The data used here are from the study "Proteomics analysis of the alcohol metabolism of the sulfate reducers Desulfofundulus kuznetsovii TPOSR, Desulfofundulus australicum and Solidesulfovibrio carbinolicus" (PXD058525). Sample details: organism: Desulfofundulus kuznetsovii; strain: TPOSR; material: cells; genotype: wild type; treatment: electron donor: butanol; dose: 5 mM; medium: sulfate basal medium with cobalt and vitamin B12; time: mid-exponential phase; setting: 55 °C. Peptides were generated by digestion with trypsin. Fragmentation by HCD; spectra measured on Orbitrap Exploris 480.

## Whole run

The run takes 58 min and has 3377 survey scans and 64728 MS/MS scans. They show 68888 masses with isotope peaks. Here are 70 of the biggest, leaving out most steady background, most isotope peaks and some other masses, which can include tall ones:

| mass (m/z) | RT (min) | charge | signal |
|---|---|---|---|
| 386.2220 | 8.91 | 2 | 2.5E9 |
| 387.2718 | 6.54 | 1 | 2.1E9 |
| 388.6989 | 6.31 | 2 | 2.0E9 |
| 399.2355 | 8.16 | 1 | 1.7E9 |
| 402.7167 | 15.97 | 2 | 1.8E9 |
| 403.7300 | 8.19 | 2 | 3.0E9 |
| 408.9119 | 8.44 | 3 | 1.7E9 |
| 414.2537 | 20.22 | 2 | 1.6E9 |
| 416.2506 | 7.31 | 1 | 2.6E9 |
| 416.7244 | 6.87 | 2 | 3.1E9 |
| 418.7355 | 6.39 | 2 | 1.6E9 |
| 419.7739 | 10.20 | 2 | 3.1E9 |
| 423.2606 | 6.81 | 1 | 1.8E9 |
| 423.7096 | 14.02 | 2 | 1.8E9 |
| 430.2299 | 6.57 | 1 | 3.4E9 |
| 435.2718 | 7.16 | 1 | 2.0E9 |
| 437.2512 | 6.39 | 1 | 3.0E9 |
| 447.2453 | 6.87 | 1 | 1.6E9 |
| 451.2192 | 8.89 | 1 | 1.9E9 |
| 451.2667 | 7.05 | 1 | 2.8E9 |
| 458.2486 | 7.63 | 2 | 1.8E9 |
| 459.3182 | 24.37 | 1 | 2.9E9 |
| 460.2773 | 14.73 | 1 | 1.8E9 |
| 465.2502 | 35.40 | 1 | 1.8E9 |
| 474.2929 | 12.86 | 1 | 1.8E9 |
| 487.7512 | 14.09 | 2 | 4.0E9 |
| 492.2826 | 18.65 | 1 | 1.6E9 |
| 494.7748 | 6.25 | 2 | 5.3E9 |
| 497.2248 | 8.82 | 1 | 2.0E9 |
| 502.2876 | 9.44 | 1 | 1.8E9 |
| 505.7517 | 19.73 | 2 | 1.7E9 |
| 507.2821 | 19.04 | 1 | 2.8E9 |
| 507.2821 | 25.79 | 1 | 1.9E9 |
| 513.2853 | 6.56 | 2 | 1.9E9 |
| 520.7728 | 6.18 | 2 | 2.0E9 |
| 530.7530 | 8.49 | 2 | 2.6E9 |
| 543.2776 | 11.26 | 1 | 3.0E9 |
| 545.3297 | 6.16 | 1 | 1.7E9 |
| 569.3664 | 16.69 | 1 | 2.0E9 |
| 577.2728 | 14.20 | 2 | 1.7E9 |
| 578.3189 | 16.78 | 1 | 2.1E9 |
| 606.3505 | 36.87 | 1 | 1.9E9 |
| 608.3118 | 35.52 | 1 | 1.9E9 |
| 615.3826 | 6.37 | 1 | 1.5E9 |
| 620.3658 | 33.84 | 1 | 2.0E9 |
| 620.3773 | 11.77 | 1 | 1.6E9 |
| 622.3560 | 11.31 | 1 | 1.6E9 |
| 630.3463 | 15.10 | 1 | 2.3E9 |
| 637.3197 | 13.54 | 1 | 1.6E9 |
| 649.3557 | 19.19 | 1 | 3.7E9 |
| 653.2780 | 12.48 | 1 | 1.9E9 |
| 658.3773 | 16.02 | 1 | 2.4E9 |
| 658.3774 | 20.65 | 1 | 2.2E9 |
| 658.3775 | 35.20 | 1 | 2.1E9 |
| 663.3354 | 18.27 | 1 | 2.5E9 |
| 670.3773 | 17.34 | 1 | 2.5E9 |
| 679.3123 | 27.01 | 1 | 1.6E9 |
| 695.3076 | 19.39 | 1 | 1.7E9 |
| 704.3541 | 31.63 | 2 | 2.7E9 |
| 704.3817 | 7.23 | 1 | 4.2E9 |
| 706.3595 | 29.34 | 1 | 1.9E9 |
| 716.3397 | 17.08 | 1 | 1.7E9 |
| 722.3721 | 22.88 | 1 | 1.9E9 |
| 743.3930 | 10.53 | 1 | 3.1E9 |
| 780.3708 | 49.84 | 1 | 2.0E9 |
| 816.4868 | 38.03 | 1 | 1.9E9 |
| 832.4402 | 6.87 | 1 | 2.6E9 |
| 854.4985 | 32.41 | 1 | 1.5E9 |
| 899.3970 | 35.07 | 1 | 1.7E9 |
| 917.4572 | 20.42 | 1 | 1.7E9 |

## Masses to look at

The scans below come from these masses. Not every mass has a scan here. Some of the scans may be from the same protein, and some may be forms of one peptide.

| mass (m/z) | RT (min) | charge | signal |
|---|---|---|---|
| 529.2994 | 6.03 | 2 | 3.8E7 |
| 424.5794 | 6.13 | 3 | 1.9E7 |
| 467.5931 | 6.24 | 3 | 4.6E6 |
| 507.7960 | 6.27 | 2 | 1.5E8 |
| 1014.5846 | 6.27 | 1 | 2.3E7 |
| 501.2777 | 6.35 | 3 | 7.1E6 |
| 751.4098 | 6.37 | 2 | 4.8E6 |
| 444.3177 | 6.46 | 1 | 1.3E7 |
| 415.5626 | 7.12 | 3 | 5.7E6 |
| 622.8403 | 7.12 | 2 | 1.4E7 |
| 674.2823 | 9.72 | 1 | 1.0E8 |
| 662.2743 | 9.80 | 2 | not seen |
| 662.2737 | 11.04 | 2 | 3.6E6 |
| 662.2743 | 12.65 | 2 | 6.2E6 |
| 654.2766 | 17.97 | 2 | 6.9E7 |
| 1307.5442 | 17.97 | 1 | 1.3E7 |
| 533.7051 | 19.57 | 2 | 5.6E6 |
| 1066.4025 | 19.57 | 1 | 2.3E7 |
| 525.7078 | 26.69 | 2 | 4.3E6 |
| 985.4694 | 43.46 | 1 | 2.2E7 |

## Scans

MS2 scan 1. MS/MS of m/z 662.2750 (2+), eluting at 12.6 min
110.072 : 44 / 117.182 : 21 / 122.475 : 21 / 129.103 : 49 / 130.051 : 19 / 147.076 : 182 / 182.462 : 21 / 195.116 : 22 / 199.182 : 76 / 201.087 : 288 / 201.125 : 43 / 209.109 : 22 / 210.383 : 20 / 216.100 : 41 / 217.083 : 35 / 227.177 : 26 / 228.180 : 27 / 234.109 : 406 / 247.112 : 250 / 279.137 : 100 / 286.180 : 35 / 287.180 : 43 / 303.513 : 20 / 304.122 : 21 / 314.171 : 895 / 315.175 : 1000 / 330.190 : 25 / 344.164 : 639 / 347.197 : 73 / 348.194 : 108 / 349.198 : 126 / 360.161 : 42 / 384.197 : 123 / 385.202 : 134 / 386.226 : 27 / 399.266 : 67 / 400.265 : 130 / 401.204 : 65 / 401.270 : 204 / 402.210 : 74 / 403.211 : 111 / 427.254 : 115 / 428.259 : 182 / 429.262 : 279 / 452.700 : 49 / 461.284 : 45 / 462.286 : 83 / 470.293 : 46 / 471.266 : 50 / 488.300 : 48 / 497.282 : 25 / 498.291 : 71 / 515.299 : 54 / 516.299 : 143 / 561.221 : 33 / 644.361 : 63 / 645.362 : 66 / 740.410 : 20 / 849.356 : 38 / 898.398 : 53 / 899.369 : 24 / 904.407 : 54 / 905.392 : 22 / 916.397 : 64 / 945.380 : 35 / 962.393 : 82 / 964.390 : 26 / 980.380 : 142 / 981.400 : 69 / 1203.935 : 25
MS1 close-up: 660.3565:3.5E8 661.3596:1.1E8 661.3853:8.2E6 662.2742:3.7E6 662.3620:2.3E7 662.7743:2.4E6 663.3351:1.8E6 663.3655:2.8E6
Matched peaks: 247.112 y2, 344.164 y3, 849.356 b9, 980.380 b10
Best match: EKDTGM(ox)GGGMPPM
Posterior probability: 65%
Not ruled out: EKDTGMGGGM(ox)PPM (25%)
Same sequence; the site is what is uncertain.
Source protein: Chaperonin GroEL (groEL, A0A1M6E6S5, Desulfofundulus thermosubterraneus)

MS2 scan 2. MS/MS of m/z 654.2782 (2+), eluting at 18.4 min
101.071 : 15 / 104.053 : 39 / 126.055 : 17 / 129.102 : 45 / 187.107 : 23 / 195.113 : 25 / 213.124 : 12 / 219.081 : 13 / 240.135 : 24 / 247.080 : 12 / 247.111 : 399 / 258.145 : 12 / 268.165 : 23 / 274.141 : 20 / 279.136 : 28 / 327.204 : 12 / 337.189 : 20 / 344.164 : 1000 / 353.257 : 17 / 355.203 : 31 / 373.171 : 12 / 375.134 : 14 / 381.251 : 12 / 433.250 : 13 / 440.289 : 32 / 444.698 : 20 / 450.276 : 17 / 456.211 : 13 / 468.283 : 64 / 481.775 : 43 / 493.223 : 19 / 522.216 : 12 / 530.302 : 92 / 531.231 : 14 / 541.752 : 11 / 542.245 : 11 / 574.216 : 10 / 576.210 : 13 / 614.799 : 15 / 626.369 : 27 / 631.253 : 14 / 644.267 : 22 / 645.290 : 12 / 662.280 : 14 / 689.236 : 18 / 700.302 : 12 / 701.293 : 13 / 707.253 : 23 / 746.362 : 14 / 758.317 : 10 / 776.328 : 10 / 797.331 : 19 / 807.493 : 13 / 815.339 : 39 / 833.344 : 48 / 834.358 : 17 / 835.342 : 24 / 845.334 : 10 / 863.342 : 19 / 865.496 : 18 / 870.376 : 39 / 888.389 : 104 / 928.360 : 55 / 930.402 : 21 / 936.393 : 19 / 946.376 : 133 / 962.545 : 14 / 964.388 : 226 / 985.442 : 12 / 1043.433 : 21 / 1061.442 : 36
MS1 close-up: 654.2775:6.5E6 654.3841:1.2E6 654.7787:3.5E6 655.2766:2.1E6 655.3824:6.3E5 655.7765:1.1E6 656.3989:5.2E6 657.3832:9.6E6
Matched peaks: 247.111 y2, 344.164 y3, 258.145 b2, 373.171 b3, 662.280 b6, 776.328 b8, 833.344 b9, 964.388 b10, 1061.442 b11, 240.135 b2-H2O, 456.211 b4-H2O, 644.267 b6-H2O, 701.293 b7-H2O, 758.317 b8-H2O, 815.339 b9-H2O, 946.376 b10-H2O, 1043.433 b11-H2O, 522.216 b11-H2O++, 936.393 a10, 195.113 PP internal, 104.053 imm M
Best match: EKDTGMGGGMPPM
Posterior probability: 99%
Source protein: Chaperonin GroEL (groEL, A0A1M6E6S5, Desulfofundulus thermosubterraneus)

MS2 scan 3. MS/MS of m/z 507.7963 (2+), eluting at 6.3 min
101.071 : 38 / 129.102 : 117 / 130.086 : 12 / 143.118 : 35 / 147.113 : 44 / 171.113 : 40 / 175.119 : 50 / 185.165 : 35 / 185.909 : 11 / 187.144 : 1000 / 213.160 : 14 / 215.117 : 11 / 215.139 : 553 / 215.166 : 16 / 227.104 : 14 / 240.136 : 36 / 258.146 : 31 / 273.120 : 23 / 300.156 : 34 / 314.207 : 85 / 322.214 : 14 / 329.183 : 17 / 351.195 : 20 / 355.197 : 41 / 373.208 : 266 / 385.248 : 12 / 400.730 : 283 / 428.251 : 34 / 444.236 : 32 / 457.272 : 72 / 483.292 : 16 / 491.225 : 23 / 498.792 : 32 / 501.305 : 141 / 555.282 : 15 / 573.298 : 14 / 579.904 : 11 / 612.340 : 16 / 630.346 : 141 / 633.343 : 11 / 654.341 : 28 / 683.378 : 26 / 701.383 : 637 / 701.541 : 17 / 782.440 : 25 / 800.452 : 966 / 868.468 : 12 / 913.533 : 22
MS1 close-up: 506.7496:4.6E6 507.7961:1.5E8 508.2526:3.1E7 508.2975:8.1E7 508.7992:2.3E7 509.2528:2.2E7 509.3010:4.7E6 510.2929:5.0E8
Matched peaks: 147.113 y1, 373.208 y3, 501.305 y4, 630.346 y5, 701.383 y6, 351.195 y6++, 800.452 y7, 400.730 y7++, 913.533 y8, 457.272 y8++, 215.139 b2, 314.207 b3, 385.248 b4, 129.102 y1-H2O, 130.086 y1-NH3, 258.146 y2-H2O, 355.197 y3-H2O, 483.292 y4-H2O, 612.340 y5-H2O, 683.378 y6-H2O, 782.440 y7-H2O, 187.144 a2, 498.792 precursor-H2O++, 143.118 VA-CO internal, 171.113 VA internal, 185.165 LV-CO internal, 213.160 LV internal, 227.104 PE internal, 300.156 VAE internal, 329.183 AEK internal, 428.251 VAEK internal
Best match: TLVAEKPEK
Posterior probability: 99%
Source protein: Chaperonin GroEL (groEL, A0A1M6E6S5, Desulfofundulus thermosubterraneus)

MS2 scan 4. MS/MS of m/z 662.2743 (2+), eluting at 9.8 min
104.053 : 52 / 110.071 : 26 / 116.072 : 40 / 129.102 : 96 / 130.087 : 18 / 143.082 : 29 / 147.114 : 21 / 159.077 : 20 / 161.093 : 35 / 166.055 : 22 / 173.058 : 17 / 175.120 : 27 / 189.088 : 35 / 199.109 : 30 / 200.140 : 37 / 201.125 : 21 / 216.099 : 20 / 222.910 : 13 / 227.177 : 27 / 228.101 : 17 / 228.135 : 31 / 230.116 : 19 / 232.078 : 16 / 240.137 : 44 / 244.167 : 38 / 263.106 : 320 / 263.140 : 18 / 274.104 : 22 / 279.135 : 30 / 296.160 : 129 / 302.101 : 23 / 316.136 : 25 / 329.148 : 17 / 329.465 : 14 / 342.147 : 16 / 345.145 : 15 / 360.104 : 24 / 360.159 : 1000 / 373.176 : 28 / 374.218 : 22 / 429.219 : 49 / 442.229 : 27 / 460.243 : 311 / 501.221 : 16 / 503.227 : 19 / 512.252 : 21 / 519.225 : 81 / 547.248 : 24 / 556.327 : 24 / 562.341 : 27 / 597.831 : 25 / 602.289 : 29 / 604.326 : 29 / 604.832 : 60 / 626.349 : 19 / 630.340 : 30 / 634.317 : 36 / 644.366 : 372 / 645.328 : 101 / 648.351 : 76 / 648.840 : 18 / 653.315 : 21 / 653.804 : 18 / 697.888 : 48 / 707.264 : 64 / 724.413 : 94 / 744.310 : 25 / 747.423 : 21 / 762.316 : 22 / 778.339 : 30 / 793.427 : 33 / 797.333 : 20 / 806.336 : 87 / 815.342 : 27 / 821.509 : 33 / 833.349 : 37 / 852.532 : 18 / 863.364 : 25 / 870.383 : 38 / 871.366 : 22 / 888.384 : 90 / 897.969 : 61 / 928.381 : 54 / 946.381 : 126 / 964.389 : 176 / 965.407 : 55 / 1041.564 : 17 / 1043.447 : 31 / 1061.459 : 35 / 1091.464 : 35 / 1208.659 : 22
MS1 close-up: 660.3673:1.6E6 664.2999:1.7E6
Against scan 2, this peptide measures about 15.99 Da heavier. Recurring here: scan 2's b3, b9, b10 and b11. Shifted by that mass: scan 2's y2 to 263.106, y3 to 360.159.
Matched peaks: 166.055 y1, 263.106 y2, 360.159 y3, 373.176 b3, 833.349 b9, 964.389 b10, 1061.459 b11, 199.109 y2-CH4SO, 296.160 y3-CH4SO, 342.147 y3-H2O, 240.137 b2-H2O, 815.342 b9-H2O, 946.381 b10-H2O, 1043.447 b11-H2O, 274.104 DTG internal, 104.053 imm M
Best match: EKDTGMGGGMPPM(ox)
Posterior probability: 90%
Source protein: Chaperonin GroEL (groEL, A0A1M6E6S5, Desulfofundulus thermosubterraneus)

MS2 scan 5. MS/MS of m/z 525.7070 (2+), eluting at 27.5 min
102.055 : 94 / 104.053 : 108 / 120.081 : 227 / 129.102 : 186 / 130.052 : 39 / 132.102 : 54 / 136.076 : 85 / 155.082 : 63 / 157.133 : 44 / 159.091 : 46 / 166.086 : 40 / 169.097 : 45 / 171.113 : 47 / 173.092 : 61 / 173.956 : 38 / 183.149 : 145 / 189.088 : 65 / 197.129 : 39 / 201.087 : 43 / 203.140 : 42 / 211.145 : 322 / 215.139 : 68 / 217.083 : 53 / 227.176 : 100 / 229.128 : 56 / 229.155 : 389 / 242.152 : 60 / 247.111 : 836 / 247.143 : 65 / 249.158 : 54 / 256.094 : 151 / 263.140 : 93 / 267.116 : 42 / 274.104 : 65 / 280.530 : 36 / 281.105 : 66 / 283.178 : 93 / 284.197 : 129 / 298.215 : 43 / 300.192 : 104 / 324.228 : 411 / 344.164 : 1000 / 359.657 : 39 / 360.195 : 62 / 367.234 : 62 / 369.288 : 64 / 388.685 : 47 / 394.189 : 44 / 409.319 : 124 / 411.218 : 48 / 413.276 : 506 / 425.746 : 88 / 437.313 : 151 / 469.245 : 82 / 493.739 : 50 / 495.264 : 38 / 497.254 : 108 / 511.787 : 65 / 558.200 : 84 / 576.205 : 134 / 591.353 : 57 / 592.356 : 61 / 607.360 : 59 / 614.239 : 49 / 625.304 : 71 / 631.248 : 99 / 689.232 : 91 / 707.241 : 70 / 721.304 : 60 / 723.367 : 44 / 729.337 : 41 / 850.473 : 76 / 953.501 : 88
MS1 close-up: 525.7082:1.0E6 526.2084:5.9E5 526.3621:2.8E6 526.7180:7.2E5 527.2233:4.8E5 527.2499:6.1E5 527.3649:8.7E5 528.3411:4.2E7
Compared with scan 2, the neutral mass is about 257.14 Da lighter. Recurring here: scan 2's y2 and y3. Shifted by that mass: that scan's b9 to 576.205 (b7 here), b10 to 707.241 (b8 here).
Matched peaks: 247.111 y2, 344.164 y3, 217.083 b2, 274.104 b3, 576.205 b7, 707.241 b8, 256.094 b3-H2O, 558.200 b7-H2O, 689.232 b8-H2O, 189.088 a2, 104.053 imm M
Best match: DTGMGGGMPPM
Posterior probability: 98%
Source protein: Chaperonin GroEL (groEL, A0A1M6E6S5, Desulfofundulus thermosubterraneus)

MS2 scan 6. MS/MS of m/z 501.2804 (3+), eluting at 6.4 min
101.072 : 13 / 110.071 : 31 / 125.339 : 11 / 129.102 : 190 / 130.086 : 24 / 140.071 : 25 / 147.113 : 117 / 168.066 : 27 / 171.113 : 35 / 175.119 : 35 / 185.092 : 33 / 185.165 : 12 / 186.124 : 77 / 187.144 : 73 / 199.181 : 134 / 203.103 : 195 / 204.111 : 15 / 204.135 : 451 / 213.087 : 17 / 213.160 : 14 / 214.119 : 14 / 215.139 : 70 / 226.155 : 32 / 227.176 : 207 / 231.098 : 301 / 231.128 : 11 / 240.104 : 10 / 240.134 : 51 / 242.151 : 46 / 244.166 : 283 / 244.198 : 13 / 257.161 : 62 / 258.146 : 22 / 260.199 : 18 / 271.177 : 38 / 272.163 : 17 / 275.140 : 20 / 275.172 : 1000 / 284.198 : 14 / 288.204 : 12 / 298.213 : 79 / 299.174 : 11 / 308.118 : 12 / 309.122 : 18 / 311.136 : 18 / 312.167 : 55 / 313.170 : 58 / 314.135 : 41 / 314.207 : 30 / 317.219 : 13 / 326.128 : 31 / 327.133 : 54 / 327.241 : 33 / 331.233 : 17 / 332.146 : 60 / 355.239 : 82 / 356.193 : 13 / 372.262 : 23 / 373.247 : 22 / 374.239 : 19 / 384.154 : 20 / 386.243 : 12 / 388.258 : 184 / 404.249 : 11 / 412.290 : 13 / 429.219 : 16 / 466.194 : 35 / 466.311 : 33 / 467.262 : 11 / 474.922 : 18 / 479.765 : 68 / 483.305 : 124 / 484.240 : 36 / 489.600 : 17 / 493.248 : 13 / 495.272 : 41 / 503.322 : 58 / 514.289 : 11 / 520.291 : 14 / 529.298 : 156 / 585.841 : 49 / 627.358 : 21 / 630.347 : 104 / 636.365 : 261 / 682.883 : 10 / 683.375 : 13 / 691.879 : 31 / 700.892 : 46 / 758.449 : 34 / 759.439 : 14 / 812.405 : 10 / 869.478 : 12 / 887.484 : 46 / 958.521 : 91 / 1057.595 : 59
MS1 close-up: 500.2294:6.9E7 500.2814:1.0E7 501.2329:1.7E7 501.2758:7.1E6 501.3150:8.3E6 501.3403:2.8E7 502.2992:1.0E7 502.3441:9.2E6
Matched peaks: 147.113 y1, 404.249 y3, 630.347 y5, 758.449 y6, 887.484 y7, 958.521 y8, 479.765 y8++, 1057.595 y9, 529.298 y9++, 585.841 y10++, 636.365 y11++, 700.892 y12++, 231.098 b2, 332.146 b3, 129.102 y1-H2O, 130.086 y1-NH3, 258.146 y2-H2O, 386.243 y3-H2O, 869.478 y7-H2O, 520.291 y9-H2O++, 627.358 y11-H2O++, 691.879 y12-H2O++, 213.087 b2-H2O, 314.135 b3-H2O, 203.103 a2, 495.272 precursor-H2O+++, 284.198 LVA internal, 314.207 TLV internal, 484.240 EKPE internal
Best match: TETLVAEKPEKEK
Posterior probability: 90%
Source protein: Chaperonin GroEL (groEL, A0A1M6E6S5, Desulfofundulus thermosubterraneus)

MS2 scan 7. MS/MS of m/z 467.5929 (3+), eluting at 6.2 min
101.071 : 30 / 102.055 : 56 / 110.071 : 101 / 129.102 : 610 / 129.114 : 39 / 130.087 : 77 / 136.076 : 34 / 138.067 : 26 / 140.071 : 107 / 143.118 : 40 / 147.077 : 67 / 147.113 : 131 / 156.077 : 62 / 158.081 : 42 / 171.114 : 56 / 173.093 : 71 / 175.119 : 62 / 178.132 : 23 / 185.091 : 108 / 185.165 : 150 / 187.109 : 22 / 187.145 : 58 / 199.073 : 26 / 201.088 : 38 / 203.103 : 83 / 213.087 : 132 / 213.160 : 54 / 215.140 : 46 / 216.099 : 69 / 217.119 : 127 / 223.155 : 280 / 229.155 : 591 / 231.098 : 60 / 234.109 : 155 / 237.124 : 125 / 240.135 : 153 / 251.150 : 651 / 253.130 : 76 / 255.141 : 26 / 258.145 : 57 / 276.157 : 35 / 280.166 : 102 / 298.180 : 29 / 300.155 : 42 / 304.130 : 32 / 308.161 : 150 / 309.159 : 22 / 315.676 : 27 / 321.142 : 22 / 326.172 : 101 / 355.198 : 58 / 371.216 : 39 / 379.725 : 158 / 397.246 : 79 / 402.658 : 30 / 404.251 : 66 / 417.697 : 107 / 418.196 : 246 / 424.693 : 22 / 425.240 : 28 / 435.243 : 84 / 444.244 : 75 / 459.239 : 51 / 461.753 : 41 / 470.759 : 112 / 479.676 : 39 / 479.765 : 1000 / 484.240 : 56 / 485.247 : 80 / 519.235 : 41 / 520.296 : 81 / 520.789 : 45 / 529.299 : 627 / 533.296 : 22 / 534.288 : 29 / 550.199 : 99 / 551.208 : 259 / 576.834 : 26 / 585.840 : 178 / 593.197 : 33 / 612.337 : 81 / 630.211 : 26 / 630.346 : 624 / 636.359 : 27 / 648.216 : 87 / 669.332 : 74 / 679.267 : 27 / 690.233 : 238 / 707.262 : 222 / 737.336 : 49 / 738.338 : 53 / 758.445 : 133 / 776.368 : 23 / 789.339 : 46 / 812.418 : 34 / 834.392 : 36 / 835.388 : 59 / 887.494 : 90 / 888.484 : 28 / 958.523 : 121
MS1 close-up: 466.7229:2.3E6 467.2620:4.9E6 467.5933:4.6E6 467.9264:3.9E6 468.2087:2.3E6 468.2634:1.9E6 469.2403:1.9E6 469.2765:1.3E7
Relative to scan 6, this peptide measures about 101.06 Da lighter. Shared peaks include scan 6's y5, y6, y7, y8, y8++, y9++, y10++ and y11++.
Matched peaks: 147.113 y1, 276.157 y2, 404.251 y3, 533.296 y4, 630.346 y5, 315.676 y5++, 758.445 y6, 379.725 y6++, 887.494 y7, 444.244 y7++, 958.523 y8, 479.765 y8++, 529.299 y9++, 585.840 y10++, 636.359 y11++, 231.098 b2, 129.102 y1-H2O, 130.087 y1-NH3, 258.145 y2-H2O, 612.337 y5-H2O, 371.216 y6-NH3++, 435.243 y7-H2O++, 470.759 y8-H2O++, 520.296 y9-H2O++, 520.789 y9-NH3++, 576.834 y10-H2O++, 213.087 b2-H2O, 326.172 b3-H2O, 425.240 b4-H2O, 102.055 a1, 203.103 a2, 300.155 VAE internal, 355.198 EKP internal, 484.240 EKPE internal
Best match: ETLVAEKPEKEK
Posterior probability: 99%
Source protein: Chaperonin GroEL (groEL, A0A1M6E6S5, Desulfofundulus thermosubterraneus)

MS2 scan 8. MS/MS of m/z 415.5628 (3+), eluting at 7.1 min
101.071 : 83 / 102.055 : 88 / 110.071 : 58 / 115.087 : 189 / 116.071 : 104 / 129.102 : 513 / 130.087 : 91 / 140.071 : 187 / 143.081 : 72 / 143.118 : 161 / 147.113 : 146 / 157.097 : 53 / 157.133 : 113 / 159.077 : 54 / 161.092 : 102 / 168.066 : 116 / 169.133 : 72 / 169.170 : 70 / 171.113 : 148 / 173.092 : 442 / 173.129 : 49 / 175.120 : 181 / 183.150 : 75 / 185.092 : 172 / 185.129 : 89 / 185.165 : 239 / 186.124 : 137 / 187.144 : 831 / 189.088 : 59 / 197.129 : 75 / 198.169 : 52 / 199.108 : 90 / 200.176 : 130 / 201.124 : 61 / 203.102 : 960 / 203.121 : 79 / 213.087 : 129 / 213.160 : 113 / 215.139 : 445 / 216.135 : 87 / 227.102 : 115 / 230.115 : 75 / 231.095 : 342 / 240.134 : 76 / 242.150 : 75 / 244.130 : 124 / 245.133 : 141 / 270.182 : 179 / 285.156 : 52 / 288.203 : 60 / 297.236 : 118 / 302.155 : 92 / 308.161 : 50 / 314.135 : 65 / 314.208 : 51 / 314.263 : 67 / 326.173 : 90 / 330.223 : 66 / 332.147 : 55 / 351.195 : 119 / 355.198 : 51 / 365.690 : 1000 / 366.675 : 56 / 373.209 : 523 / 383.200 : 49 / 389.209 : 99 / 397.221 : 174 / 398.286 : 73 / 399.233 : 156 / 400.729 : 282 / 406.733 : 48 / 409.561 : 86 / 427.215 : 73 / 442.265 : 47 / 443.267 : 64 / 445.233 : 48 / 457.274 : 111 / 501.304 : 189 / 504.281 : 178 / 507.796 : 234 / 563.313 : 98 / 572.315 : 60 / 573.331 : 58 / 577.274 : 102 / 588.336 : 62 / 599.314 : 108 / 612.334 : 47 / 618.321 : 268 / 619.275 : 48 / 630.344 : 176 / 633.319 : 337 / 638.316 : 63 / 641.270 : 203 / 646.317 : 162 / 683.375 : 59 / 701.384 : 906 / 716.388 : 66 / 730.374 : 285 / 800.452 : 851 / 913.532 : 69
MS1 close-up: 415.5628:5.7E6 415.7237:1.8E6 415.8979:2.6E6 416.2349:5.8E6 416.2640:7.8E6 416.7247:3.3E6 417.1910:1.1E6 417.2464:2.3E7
Relative to scan 3, the neutral mass is about 230.09 Da heavier. The peaks in common include that scan's y4, y5, y6, y6++, y7, y7++, y8 and y8++. Moved by the same mass: scan 3's b2 to 445.233 (b4 here).
Matched peaks: 147.113 y1, 373.209 y3, 501.304 y4, 630.344 y5, 701.384 y6, 351.195 y6++, 800.452 y7, 400.729 y7++, 913.532 y8, 457.274 y8++, 507.796 y9++, 572.315 y10++, 231.095 b2, 332.147 b3, 445.233 b4, 129.102 y1-H2O, 130.087 y1-NH3, 355.198 y3-H2O, 242.150 y4-H2O++, 612.334 y5-H2O, 683.375 y6-H2O, 563.313 y10-H2O++, 213.087 b2-H2O, 314.135 b3-H2O, 427.215 b4-H2O, 203.102 a2, 409.561 precursor-H2O+++, 314.208 TLV internal, 102.055 imm E
Best match: TETLVAEKPEK
Posterior probability: 99%
Source protein: Chaperonin GroEL (groEL, A0A1M6E6S5, Desulfofundulus thermosubterraneus)

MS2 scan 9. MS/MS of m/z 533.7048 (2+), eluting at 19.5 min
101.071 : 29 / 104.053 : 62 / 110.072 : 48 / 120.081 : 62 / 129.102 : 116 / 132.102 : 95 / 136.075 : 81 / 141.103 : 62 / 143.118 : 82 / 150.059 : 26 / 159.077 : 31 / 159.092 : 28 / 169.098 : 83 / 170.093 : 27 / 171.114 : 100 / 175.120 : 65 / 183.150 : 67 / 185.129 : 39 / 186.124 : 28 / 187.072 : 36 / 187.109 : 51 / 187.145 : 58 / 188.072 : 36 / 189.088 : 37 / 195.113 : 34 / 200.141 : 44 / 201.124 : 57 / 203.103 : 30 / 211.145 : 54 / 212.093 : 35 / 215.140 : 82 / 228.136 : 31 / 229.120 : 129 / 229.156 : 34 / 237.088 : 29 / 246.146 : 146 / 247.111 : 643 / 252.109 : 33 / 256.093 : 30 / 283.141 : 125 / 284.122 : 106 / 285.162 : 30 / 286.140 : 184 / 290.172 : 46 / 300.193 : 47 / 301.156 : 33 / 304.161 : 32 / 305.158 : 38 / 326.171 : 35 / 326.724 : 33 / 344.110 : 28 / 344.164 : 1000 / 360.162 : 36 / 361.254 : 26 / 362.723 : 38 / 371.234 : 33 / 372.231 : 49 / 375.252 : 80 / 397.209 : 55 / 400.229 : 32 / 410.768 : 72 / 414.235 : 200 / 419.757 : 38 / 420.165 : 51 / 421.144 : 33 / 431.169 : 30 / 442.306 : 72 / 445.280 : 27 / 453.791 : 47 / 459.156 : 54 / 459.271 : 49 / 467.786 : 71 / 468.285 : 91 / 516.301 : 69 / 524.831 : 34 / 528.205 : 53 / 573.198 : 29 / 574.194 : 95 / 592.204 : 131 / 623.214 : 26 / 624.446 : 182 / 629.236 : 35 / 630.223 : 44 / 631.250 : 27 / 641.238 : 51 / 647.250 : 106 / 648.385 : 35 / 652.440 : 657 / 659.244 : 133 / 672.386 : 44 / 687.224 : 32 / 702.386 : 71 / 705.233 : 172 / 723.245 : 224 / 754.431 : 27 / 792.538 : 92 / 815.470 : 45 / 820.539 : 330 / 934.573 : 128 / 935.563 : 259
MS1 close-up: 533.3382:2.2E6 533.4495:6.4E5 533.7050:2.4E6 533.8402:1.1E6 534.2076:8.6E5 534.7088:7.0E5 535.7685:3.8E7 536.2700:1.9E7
Against scan 5, this peptide measures about 16.00 Da heavier. The peaks in common include that scan's y2 and y3. Shifted by that mass: scan 5's b7 to 592.204, b8 to 723.245.
Matched peaks: 150.059 y1, 247.111 y2, 344.164 y3, 421.144 b4, 592.204 b7, 723.245 b8, 256.093 b3-H2O, 528.205 b7-CH4SO, 574.194 b7-H2O, 659.244 b8-CH4SO, 705.233 b8-H2O, 189.088 a2, 104.053 imm M
Best match: DTGM(ox)GGGMPPM
Posterior probability: 98%
Source protein: Chaperonin GroEL (groEL, A0A1M6E6S5, Desulfofundulus thermosubterraneus)

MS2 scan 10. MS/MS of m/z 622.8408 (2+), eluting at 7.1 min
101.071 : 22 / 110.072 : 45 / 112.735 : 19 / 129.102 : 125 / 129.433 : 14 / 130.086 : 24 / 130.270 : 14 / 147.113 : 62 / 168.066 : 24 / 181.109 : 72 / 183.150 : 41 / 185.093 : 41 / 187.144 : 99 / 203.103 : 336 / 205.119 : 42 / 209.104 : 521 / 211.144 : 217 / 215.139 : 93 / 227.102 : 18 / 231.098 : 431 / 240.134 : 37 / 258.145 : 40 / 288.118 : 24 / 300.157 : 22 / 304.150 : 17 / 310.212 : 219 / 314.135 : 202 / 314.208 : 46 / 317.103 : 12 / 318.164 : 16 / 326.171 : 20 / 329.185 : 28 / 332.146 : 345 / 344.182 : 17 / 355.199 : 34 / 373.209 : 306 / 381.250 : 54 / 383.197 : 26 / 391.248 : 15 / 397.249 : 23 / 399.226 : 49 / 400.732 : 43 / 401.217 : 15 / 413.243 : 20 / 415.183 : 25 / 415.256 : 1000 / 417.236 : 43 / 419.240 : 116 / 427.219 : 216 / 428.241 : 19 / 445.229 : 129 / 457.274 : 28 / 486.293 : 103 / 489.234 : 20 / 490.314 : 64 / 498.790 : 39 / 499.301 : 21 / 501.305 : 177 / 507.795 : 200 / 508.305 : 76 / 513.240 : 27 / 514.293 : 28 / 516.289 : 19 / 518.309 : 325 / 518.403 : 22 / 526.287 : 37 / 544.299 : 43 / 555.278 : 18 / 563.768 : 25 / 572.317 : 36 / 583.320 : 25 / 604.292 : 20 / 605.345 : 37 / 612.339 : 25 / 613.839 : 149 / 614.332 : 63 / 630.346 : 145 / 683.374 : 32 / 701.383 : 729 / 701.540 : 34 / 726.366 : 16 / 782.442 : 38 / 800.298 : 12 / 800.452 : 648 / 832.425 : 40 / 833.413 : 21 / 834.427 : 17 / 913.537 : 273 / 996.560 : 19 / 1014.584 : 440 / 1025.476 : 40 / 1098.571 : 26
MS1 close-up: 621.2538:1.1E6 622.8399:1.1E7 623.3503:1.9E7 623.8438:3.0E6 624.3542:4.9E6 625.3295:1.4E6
The same neutral mass as scan 8, at another charge and at about the same time. Recurring here: that scan's y5, y6, y7, y7++, y8, y8++, y9++ and y10++.
Matched peaks: 147.113 y1, 373.209 y3, 501.305 y4, 630.346 y5, 701.383 y6, 800.452 y7, 400.732 y7++, 913.537 y8, 457.274 y8++, 1014.584 y9, 507.795 y9++, 572.317 y10++, 231.098 b2, 332.146 b3, 445.229 b4, 544.299 b5, 1098.571 b10, 129.102 y1-H2O, 130.086 y1-NH3, 258.145 y2-H2O, 355.199 y3-H2O, 612.339 y5-H2O, 683.374 y6-H2O, 782.442 y7-H2O, 498.790 y9-H2O++, 314.135 b3-H2O, 427.219 b4-H2O, 526.287 b5-H2O, 726.366 b7-H2O, 203.103 a2, 304.150 a3, 417.236 a4, 613.839 precursor-H2O++, 614.332 precursor-NH3++, 187.144 TL-CO internal, 215.139 TL internal, 227.102 PE internal, 300.157 VAE internal, 314.208 TLV internal, 326.171 ETL-H2O internal, 329.185 AEK internal, 344.182 ETL internal, 413.243 LVAE internal
Best match: TETLVAEKPEK
Posterior probability: 99%
Source protein: Chaperonin GroEL (groEL, A0A1M6E6S5, Desulfofundulus thermosubterraneus)

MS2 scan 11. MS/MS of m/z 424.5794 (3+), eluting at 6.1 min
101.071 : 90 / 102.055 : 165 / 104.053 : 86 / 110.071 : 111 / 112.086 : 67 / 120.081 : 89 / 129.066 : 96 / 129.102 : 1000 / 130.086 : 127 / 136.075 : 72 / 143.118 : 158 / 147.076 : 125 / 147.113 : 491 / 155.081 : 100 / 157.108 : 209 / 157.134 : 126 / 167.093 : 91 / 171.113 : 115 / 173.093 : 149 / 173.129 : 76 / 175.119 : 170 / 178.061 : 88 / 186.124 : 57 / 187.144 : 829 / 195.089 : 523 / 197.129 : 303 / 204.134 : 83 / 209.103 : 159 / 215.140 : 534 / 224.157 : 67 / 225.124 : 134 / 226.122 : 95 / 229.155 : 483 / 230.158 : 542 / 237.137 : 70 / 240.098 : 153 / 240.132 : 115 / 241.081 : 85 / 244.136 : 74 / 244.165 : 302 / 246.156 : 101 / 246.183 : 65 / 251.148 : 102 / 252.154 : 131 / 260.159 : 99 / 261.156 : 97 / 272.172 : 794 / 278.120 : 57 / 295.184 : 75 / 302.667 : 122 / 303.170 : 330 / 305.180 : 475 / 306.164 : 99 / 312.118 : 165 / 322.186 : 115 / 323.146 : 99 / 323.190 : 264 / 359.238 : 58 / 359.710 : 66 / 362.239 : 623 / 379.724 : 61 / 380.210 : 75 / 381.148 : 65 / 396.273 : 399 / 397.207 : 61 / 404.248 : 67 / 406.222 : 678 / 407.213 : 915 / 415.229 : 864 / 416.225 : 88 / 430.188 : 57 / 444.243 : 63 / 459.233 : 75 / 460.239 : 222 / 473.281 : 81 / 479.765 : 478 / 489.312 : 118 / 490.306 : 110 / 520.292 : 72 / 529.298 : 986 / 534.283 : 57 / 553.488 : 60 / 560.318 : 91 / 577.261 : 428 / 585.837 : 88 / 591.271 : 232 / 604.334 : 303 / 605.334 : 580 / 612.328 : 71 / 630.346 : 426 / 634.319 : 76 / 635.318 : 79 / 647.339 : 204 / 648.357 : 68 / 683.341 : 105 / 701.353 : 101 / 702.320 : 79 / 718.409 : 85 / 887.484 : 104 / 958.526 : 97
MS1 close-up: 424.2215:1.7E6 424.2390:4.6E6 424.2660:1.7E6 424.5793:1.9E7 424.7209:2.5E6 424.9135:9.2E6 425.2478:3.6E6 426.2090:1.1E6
Relative to scan 7, this peptide measures about 129.04 Da lighter. Shared peaks include scan 7's y5, y6++, y7, y7++, y8, y8++, y9++ and y10++.
Matched peaks: 147.113 y1, 404.248 y3, 630.346 y5, 379.724 y6++, 887.484 y7, 444.243 y7++, 958.526 y8, 479.765 y8++, 529.298 y9++, 585.837 y10++, 215.140 b2, 129.102 y1-H2O, 130.086 y1-NH3, 520.292 y9-H2O++, 197.129 b2-H2O, 187.144 a2, 102.055 imm E
Best match: TLVAEKPEKEK
Posterior probability: 99%
Source protein: Chaperonin GroEL (groEL, A0A1M6E6S5, Desulfofundulus thermosubterraneus)

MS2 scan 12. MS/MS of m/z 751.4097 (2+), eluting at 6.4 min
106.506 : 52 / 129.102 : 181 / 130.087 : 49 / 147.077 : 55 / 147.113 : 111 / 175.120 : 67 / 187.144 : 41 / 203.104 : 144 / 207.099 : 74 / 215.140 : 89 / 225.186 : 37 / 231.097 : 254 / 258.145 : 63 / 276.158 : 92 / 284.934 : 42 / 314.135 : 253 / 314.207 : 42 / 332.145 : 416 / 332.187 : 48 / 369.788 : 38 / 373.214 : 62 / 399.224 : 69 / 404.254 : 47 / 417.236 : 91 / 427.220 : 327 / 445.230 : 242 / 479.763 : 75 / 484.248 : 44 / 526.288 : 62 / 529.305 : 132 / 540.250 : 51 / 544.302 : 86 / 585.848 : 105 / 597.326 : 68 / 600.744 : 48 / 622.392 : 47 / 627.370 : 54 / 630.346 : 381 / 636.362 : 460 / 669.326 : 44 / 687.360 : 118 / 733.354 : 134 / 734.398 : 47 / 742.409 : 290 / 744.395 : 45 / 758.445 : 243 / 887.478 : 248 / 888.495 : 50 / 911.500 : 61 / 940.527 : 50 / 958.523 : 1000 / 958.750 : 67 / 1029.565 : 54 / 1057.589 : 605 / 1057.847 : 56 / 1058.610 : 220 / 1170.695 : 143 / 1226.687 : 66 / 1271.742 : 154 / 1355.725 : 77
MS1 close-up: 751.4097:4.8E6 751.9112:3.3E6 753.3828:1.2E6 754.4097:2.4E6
Same neutral mass as scan 6, in a different charge state and at about the same time. Recurring here: scan 6's y6, y7, y8, y8++, y9, y9++, y10++ and y11++.
Matched peaks: 147.113 y1, 276.158 y2, 404.254 y3, 630.346 y5, 758.445 y6, 887.478 y7, 958.523 y8, 479.763 y8++, 1057.589 y9, 529.305 y9++, 1170.695 y10, 585.848 y10++, 1271.742 y11, 636.362 y11++, 231.097 b2, 332.145 b3, 445.230 b4, 544.302 b5, 1226.687 b11, 1355.725 b12, 129.102 y1-H2O, 130.087 y1-NH3, 258.145 y2-H2O, 940.527 y8-H2O, 627.370 y11-H2O++, 314.135 b3-H2O, 427.220 b4-H2O, 526.288 b5-H2O, 597.326 b6-H2O, 203.104 a2, 417.236 a4, 742.409 precursor-H2O++, 187.144 TL-CO internal, 215.140 TL internal, 314.207 TLV internal
Best match: TETLVAEKPEKEK
Posterior probability: 99%
Source protein: Chaperonin GroEL (groEL, A0A1M6E6S5, Desulfofundulus thermosubterraneus)

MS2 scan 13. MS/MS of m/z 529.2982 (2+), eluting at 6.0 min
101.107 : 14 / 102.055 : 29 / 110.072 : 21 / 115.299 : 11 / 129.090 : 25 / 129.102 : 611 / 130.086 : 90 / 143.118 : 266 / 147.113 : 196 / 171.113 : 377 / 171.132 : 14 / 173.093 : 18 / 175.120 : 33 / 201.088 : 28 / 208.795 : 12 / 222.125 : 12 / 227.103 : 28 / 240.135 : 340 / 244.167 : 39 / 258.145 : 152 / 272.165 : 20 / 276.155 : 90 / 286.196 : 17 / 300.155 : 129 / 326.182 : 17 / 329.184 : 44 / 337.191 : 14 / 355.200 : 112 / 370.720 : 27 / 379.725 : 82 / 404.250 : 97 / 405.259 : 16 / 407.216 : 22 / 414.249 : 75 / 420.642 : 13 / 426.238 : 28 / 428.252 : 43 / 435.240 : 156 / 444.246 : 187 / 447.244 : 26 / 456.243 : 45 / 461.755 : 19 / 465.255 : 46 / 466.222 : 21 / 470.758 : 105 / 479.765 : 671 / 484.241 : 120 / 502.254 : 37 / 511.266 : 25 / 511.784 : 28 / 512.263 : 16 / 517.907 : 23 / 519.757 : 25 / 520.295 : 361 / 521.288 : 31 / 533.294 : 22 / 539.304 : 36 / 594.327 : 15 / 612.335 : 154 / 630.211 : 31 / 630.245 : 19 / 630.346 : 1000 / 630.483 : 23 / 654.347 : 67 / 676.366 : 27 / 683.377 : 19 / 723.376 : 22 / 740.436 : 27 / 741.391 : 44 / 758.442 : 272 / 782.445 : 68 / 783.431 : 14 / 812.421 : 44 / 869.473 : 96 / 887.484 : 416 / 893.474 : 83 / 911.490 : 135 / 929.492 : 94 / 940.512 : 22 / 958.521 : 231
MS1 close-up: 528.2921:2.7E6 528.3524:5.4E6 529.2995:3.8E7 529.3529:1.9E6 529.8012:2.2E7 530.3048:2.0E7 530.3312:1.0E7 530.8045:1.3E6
Compared with scan 11, this peptide measures about 214.13 Da lighter. The peaks in common include scan 11's y1, y3, y5, y6++, y7, y7++, y8 and y8++.
Matched peaks: 147.113 y1, 276.155 y2, 404.250 y3, 533.294 y4, 630.346 y5, 758.442 y6, 379.725 y6++, 887.484 y7, 444.246 y7++, 958.521 y8, 479.765 y8++, 171.113 b2, 300.155 b3, 428.252 b4, 654.347 b6, 782.445 b7, 911.490 b8, 456.243 b8++, 129.102 y1-H2O, 130.086 y1-NH3, 258.145 y2-H2O, 612.335 y5-H2O, 740.436 y6-H2O, 370.720 y6-H2O++, 869.473 y7-H2O, 435.240 y7-H2O++, 940.512 y8-H2O, 470.758 y8-H2O++, 893.474 b8-H2O, 447.244 b8-H2O++, 143.118 a2, 520.295 precursor-H2O++, 173.093 AE-CO internal, 201.088 AE internal, 227.103 PE internal, 329.184 AEK internal, 355.200 EKP internal, 426.238 AEKP internal, 484.241 EKPE internal, 101.107 imm K, 102.055 imm E
Best match: VAEKPEKEK
Posterior probability: 99%
Source protein: Chaperonin GroEL (groEL, A0A1M6E6S5, Desulfofundulus thermosubterraneus)

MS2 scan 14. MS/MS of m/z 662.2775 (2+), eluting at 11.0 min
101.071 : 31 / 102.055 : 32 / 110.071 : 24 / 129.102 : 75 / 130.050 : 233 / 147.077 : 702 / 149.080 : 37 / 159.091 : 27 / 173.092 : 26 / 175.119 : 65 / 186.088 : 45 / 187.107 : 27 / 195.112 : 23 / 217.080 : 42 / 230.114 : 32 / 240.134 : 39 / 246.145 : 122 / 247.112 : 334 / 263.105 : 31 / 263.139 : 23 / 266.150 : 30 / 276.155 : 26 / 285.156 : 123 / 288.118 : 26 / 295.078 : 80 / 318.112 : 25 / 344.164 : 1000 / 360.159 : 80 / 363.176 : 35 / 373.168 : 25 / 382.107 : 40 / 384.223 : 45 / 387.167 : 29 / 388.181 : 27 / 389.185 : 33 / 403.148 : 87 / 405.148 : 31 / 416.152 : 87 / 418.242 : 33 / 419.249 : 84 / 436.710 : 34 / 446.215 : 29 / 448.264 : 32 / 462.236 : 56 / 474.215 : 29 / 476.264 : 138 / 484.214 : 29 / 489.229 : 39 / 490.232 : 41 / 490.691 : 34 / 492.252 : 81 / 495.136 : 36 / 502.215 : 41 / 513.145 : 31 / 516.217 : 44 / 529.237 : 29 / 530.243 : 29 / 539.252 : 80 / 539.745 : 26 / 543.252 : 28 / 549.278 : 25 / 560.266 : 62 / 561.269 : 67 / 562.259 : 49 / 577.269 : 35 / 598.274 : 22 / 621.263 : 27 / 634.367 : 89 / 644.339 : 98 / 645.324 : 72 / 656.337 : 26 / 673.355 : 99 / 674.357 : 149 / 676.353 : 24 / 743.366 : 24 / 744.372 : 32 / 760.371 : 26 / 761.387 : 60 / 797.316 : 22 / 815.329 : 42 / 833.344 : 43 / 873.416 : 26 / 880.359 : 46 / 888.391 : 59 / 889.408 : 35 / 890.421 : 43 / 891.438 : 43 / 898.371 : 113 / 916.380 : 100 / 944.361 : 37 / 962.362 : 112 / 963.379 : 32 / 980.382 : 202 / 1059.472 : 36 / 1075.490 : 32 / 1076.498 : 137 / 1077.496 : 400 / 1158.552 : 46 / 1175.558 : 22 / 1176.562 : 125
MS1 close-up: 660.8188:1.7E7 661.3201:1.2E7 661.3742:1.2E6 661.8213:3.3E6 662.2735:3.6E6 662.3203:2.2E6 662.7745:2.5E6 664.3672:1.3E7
Against scan 2, the neutral mass is about 16.00 Da heavier. Shared peaks include that scan's b3, b9, y2 and y3. Shifted by that mass: scan 2's b10 to 980.382.
Matched peaks: 247.112 y2, 344.164 y3, 373.168 b3, 474.215 b4, 360.159 b7++, 833.344 b9, 980.382 b10, 490.691 b10++, 240.134 b2-H2O, 815.329 b9-H2O, 916.380 b10-CH4SO, 962.362 b10-H2O, 102.055 a1
Best match: EKDTGMGGGM(ox)PPM
Posterior probability: 90%
Source protein: Chaperonin GroEL (groEL, A0A1M6E6S5, Desulfofundulus thermosubterraneus)

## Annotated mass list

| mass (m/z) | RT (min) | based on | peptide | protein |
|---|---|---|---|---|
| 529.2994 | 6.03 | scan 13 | VAEKPEKEK | groEL |
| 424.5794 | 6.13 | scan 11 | TLVAEKPEKEK | groEL |
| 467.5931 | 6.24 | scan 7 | ETLVAEKPEKEK | groEL |
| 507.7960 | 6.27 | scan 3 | TLVAEKPEK | groEL |
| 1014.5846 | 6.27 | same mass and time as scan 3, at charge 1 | TLVAEKPEK | groEL |
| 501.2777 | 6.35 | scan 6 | TETLVAEKPEKEK | groEL |
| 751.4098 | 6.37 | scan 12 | TETLVAEKPEKEK | groEL |
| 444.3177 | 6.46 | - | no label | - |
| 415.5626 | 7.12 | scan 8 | TETLVAEKPEK | groEL |
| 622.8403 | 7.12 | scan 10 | TETLVAEKPEK | groEL |
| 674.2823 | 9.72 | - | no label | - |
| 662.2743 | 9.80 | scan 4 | EKDTGMGGGMPPM(ox) | groEL |
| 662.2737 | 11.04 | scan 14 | EKDTGMGGGM(ox)PPM | groEL |
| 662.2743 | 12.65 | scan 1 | EKDTGM(ox)GGGMPPM (site uncertain) | groEL |
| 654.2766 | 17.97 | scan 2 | EKDTGMGGGMPPM | groEL |
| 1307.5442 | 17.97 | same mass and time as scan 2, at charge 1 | EKDTGMGGGMPPM | groEL |
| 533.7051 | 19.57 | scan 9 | DTGM(ox)GGGMPPM | groEL |
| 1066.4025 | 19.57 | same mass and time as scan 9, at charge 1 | DTGM(ox)GGGMPPM | groEL |
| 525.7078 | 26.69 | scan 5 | DTGMGGGMPPM | groEL |
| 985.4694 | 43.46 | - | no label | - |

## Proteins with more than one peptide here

- Scans 1, 2, 3, 4, 5, 6, 7, 8, 9, 10, 11, 12, 13 and 14: 8 peptides of Chaperonin GroEL (groEL, A0A1M6E6S5, Desulfofundulus thermosubterraneus). These scans cover residues 516-539 of its 539 residues.